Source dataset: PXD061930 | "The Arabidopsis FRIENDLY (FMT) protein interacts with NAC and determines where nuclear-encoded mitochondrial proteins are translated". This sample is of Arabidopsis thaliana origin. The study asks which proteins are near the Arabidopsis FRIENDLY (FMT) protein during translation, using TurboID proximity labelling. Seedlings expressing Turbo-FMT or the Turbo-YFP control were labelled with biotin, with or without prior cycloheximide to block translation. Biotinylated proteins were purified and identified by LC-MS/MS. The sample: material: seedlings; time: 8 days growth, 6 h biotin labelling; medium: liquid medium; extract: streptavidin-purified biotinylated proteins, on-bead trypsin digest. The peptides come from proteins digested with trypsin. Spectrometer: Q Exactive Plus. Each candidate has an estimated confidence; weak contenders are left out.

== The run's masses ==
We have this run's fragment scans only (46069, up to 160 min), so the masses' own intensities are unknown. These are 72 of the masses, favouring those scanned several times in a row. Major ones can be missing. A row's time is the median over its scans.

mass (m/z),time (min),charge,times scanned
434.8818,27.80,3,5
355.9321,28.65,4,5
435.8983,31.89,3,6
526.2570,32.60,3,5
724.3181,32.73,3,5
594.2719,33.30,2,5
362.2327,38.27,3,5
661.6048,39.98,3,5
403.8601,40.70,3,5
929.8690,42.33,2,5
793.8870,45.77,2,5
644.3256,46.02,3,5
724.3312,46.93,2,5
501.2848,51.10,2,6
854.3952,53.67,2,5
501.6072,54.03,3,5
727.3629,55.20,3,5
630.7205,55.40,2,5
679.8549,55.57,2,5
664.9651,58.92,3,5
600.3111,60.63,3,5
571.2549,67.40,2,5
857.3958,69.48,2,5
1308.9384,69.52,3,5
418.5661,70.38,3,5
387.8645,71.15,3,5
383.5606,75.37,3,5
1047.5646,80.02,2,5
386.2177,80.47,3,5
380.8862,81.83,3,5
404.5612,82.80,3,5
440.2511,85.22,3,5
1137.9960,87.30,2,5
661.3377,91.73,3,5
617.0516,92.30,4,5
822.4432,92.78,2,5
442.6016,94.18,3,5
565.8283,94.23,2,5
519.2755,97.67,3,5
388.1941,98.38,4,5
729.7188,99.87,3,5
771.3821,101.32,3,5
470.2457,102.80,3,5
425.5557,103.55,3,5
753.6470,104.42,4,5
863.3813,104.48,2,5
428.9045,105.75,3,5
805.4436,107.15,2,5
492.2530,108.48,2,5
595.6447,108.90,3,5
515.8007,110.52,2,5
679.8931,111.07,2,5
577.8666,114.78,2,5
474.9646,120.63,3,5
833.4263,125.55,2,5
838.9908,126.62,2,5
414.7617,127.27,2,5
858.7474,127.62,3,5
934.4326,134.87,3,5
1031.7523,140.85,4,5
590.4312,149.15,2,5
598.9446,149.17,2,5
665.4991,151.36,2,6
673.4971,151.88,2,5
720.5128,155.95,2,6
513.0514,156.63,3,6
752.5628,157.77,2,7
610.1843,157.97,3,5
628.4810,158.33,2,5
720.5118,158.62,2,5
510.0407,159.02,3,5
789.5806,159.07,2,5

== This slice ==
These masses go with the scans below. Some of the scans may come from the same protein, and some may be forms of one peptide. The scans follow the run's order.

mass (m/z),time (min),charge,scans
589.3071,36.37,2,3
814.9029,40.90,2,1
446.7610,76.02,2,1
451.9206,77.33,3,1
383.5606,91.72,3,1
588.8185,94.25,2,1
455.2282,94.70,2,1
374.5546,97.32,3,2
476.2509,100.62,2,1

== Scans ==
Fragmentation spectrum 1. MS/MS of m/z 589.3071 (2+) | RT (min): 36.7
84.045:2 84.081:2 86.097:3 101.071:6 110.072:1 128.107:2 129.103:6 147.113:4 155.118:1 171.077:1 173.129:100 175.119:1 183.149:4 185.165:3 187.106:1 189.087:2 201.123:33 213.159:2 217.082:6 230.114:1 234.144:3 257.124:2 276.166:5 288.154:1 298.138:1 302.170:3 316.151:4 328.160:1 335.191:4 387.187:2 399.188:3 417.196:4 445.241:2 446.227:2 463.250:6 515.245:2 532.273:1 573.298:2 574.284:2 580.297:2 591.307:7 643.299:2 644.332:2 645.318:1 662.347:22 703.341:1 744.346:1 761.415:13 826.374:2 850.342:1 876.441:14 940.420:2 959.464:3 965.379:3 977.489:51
Sequence: TVTDVAQQTSK (prob. 99%)
Fragment matches:
84.045: immonium Q-NH3
84.081: immonium K-NH3
101.071: immonium Q
129.103: y1-H2O
147.113: y1
171.077: internal TS-H2O
173.129: a2
189.087: internal TS
201.123: b2
217.082: internal TD
230.114: internal QT
234.144: y2
257.124: internal QQ
298.138: internal VTD-H2O
302.170: b3
316.151: internal VTD
328.160: internal AQQ
335.191: y3
387.187: internal TDVA
399.188: b4-H2O
417.196: b4
445.241: y4-H2O
446.227: y4-NH3
463.250: y4
573.298: y5-H2O
574.284: y5-NH3
580.297: p-H2O++
591.307: y5
644.332: y6-H2O
645.318: y6-NH3
662.347: y6
761.415: y7
876.441: y8
977.489: y9

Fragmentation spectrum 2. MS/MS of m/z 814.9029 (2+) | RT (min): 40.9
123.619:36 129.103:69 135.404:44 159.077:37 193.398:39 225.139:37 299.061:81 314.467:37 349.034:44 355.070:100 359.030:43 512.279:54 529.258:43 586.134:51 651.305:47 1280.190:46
Sequence: KRLFM(ox)M(ox)MFYTTK (prob. 25%); alternatively KRLFM(ox)MM(ox)FYTTK (prob. 20%); alternatively KRLFMM(ox)M(ox)FYTTK (prob. 15%); alternatively none of these (prob. 40%)
The doubt is over which residue is modified.
Fragment matches for the leading candidate:
129.103: y1-H2O
512.279: y4

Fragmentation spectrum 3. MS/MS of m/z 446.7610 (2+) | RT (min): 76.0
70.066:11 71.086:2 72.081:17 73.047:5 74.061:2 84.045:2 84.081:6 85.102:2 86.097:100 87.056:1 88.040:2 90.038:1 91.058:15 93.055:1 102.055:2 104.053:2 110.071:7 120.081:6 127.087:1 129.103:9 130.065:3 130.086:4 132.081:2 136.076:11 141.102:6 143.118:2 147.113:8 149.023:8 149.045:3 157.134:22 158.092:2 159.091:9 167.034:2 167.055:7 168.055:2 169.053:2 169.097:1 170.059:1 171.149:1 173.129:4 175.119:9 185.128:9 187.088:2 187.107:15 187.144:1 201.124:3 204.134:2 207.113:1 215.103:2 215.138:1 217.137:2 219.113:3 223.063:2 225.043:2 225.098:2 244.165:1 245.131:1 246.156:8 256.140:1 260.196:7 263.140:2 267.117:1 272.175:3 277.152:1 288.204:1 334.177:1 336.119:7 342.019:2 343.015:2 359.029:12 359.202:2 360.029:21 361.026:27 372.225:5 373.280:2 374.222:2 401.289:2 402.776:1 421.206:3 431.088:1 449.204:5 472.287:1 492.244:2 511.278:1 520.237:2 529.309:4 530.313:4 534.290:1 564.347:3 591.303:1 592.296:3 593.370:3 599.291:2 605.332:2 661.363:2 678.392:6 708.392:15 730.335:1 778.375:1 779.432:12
Sequence: LAN(deam)GYLLK (prob. 80%); alternatively none of these (prob. 20%)
Fragment matches:
84.081: immonium K-NH3
86.097: immonium L/I
129.103: y1-H2O
130.086: y1-NH3
136.076: immonium Y
147.113: y1
157.134: a2
185.128: b2
260.196: y2
334.177: internal GYL
336.119: internal N(deam)GY
373.280: y3
449.204: internal N(deam)GYL
492.244: a5
520.237: b5
593.370: y5
708.392: y6
779.432: y7

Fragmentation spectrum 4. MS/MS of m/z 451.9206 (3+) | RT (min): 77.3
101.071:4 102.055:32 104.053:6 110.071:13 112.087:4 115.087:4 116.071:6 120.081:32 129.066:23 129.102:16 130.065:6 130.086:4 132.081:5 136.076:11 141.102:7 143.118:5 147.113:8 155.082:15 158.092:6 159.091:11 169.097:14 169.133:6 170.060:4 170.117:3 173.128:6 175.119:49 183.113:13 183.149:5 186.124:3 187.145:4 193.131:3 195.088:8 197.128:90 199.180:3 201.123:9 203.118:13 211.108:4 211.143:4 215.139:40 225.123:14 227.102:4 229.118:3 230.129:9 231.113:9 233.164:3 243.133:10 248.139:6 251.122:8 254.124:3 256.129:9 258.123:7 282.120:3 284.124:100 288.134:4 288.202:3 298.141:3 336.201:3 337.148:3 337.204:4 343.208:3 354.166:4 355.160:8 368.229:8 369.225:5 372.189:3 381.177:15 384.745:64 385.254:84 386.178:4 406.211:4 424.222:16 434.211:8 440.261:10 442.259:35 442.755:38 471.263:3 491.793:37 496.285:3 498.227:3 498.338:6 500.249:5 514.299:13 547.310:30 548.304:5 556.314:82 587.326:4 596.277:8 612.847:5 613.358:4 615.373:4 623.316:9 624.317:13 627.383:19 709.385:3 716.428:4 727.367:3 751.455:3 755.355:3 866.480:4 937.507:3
Sequence: EIEVDNRIPLR (prob. 99%)
Fragment matches:
102.055: a1
112.087: immonium R-NH3
158.092: y1-NH3
175.119: y1
183.149: internal IP-CO
193.131: y3++
201.123: internal EV-CO
211.108: internal EV-H2O
211.143: internal IP
215.139: a2
225.123: b2-H2O
229.118: internal EV
243.133: b2
288.202: y2
354.166: b3-H2O
368.229: y3-NH3
384.745: y6++
385.254: y3
386.178: internal DNR
442.259: y7++
491.793: y8++
498.338: y4
547.310: y9-H2O++
556.314: y9++
751.455: y6-NH3
866.480: y7-NH3

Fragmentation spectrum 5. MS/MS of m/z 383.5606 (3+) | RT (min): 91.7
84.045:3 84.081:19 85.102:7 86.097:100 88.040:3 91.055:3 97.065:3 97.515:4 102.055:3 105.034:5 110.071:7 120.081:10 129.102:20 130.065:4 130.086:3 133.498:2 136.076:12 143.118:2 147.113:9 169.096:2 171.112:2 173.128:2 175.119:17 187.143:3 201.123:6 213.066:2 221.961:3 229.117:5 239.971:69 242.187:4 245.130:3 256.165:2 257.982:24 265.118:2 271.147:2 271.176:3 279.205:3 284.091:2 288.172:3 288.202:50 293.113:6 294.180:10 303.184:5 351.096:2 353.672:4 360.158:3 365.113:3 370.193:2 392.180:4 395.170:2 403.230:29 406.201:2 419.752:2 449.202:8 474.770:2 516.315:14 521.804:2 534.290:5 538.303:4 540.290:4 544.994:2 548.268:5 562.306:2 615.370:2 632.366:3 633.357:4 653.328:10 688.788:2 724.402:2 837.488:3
Sequence: LKYEVLDLR (prob. 99%)
Fragment matches:
84.045: immonium E-H2O
84.081: immonium K-NH3
86.097: immonium L/I
88.040: immonium D
102.055: immonium E
136.076: immonium Y
175.119: y1
201.123: internal EV-CO
229.117: internal EV
242.187: b2
265.118: internal YE-CO
271.176: y2-NH3
288.202: y2
293.113: internal YE
392.180: internal YEV
403.230: y3
516.315: y4
534.290: b4
633.357: b5

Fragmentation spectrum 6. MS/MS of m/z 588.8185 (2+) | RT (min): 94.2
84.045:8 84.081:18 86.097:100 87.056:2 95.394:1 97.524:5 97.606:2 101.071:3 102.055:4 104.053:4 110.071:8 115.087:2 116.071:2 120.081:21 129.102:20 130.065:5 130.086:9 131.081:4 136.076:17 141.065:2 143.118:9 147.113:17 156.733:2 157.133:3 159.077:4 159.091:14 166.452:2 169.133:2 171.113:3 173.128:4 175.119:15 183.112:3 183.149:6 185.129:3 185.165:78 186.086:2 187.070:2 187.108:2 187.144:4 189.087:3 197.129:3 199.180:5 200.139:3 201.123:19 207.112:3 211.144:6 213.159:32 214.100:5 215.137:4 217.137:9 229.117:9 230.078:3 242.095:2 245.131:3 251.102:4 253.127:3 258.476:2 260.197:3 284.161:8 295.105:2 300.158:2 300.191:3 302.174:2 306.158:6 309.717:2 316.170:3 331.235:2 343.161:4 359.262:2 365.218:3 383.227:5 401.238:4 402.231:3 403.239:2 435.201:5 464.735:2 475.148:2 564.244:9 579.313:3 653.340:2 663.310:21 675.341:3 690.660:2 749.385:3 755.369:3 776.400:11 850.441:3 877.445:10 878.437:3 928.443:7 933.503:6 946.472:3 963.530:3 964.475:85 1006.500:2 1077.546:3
Sequence: VISTLVEEMR (prob. 99%)
Fragment matches:
84.045: immonium E-H2O
86.097: immonium L/I
102.055: immonium E
104.053: immonium M
173.128: internal IS-CO
175.119: y1
183.112: internal IS-H2O
185.165: a2
187.144: internal TL-CO
189.087: internal ST
197.129: internal TL-H2O
201.123: internal IS
213.159: b2
215.137: internal TL
229.117: internal VE
300.191: b3
306.158: y2
383.227: b4-H2O
401.238: b4
435.201: y3
564.244: y4
663.310: y5
776.400: y6
877.445: y7
946.472: y8-H2O
964.475: y8
1077.546: y9

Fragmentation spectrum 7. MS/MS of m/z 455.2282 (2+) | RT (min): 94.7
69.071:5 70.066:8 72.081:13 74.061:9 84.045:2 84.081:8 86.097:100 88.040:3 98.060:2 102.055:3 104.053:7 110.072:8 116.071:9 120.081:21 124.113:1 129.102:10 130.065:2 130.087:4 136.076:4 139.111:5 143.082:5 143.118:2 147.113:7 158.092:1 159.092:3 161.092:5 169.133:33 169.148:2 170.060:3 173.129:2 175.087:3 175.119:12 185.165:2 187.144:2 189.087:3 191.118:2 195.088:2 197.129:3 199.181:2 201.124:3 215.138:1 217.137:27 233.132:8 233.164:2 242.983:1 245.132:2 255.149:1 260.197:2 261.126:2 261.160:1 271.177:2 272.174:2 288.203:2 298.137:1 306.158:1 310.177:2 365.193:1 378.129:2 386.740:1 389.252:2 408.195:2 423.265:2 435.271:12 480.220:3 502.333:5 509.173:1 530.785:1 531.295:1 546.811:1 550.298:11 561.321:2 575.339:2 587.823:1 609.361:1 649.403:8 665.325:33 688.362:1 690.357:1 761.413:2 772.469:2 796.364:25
Sequence: IMDDFLR (prob. 99%)
Fragment matches:
86.097: immonium L/I
88.040: immonium D
104.053: immonium M
120.081: immonium F
158.092: y1-NH3
175.119: y1
217.137: a2
233.164: internal FL-CO
245.132: b2
261.160: internal FL
271.177: y2-NH3
288.203: y2
378.129: internal DDF
435.271: y3
509.173: internal MDDF
550.298: y4
665.325: y5
796.364: y6

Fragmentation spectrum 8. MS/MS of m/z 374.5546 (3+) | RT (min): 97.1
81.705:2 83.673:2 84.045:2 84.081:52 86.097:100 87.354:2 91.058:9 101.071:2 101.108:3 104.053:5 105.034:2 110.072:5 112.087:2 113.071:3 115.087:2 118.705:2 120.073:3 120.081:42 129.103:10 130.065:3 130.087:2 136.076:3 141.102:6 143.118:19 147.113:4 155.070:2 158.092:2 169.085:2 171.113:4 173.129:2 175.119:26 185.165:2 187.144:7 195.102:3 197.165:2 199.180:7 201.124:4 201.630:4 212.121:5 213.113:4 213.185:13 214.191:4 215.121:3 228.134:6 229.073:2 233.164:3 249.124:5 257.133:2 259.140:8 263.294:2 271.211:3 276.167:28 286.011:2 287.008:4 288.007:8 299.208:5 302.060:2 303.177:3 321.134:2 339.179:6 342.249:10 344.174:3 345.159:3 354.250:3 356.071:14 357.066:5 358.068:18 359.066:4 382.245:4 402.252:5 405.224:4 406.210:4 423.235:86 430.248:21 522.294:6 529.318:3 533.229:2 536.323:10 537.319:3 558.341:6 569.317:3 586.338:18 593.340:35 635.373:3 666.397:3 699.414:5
Sequence: KIGMVGLFTR (prob. 99%)
Fragment matches:
84.081: immonium K-NH3
86.097: immonium L/I
101.108: a1
104.053: immonium M
112.087: immonium R-NH3
120.081: immonium F
141.102: b3-H2O++
143.118: internal IG-CO
158.092: y1-NH3
171.113: internal IG
175.119: y1
212.121: y3++
214.191: a2
249.124: internal FT
259.140: y2-NH3
271.211: a3
276.167: y2
299.208: b3
345.159: internal GMVG
402.252: a4
405.224: y3-H2O
406.210: y3-NH3
423.235: y3
430.248: b4
529.318: b5
536.323: y4
558.341: a6
569.317: b6-NH3
586.338: b6
593.340: y5

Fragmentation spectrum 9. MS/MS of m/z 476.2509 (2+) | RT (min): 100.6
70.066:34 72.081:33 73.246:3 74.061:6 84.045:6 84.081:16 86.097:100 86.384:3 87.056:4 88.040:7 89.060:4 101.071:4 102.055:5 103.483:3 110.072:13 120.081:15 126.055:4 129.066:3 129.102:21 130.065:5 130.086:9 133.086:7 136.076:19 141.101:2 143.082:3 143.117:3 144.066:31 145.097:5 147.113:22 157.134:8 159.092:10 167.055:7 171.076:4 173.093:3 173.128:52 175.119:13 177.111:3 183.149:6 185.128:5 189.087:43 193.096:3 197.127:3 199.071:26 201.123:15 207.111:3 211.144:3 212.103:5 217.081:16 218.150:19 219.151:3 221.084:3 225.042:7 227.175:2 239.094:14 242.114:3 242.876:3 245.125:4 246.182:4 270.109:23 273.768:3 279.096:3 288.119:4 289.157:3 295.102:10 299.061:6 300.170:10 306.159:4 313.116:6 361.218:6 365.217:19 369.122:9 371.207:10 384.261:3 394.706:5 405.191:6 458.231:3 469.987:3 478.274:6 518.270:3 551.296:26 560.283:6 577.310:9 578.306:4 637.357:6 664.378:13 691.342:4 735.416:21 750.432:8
Sequence: DTAIWFAK (prob. 99%)
Fragment matches:
74.061: immonium T
84.081: immonium K-NH3
86.097: immonium L/I
88.040: a1
120.081: immonium F
129.102: y1-H2O
130.086: y1-NH3
145.097: internal TA-CO
147.113: y1
157.134: internal AI-CO
159.092: immonium W
173.093: internal TA
185.128: internal AI
189.087: a2
199.071: b2-H2O
201.123: y2-NH3
217.081: b2
218.150: y2
270.109: b3-H2O
288.119: b3
300.170: internal IW
365.217: y3
371.207: internal AIW
405.191: internal WFA
551.296: y4
664.378: y5
735.416: y6

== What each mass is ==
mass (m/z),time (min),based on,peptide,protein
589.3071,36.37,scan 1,TVTDVAQQTSK,CAS
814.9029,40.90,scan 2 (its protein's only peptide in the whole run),KRLFM(ox)M(ox)MFYTTK (only a guess),"Cotton fiber protein (Q84RF6), if the peptide is right (rests on one peptide)"
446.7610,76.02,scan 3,LAN(deam)GYLLK (uncertain),"NADKC, if the peptide is right"
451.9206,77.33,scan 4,EIEVDNRIPLR,AMSH3
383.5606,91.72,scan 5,LKYEVLDLR,AMSH3
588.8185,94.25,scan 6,VISTLVEEMR,NADKC
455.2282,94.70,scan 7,IMDDFLR,AMSH3
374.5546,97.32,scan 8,KIGMVGLFTR,MPT3
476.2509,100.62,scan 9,DTAIWFAK,NEK7

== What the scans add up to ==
- Scans 4, 5 and 7: 3 peptides of AMSH-like ubiquitin thioesterase 3 (AMSH3, Q5PNU3). These scans cover residues 11-21, 339-345 and 499-507 of its 507 residues.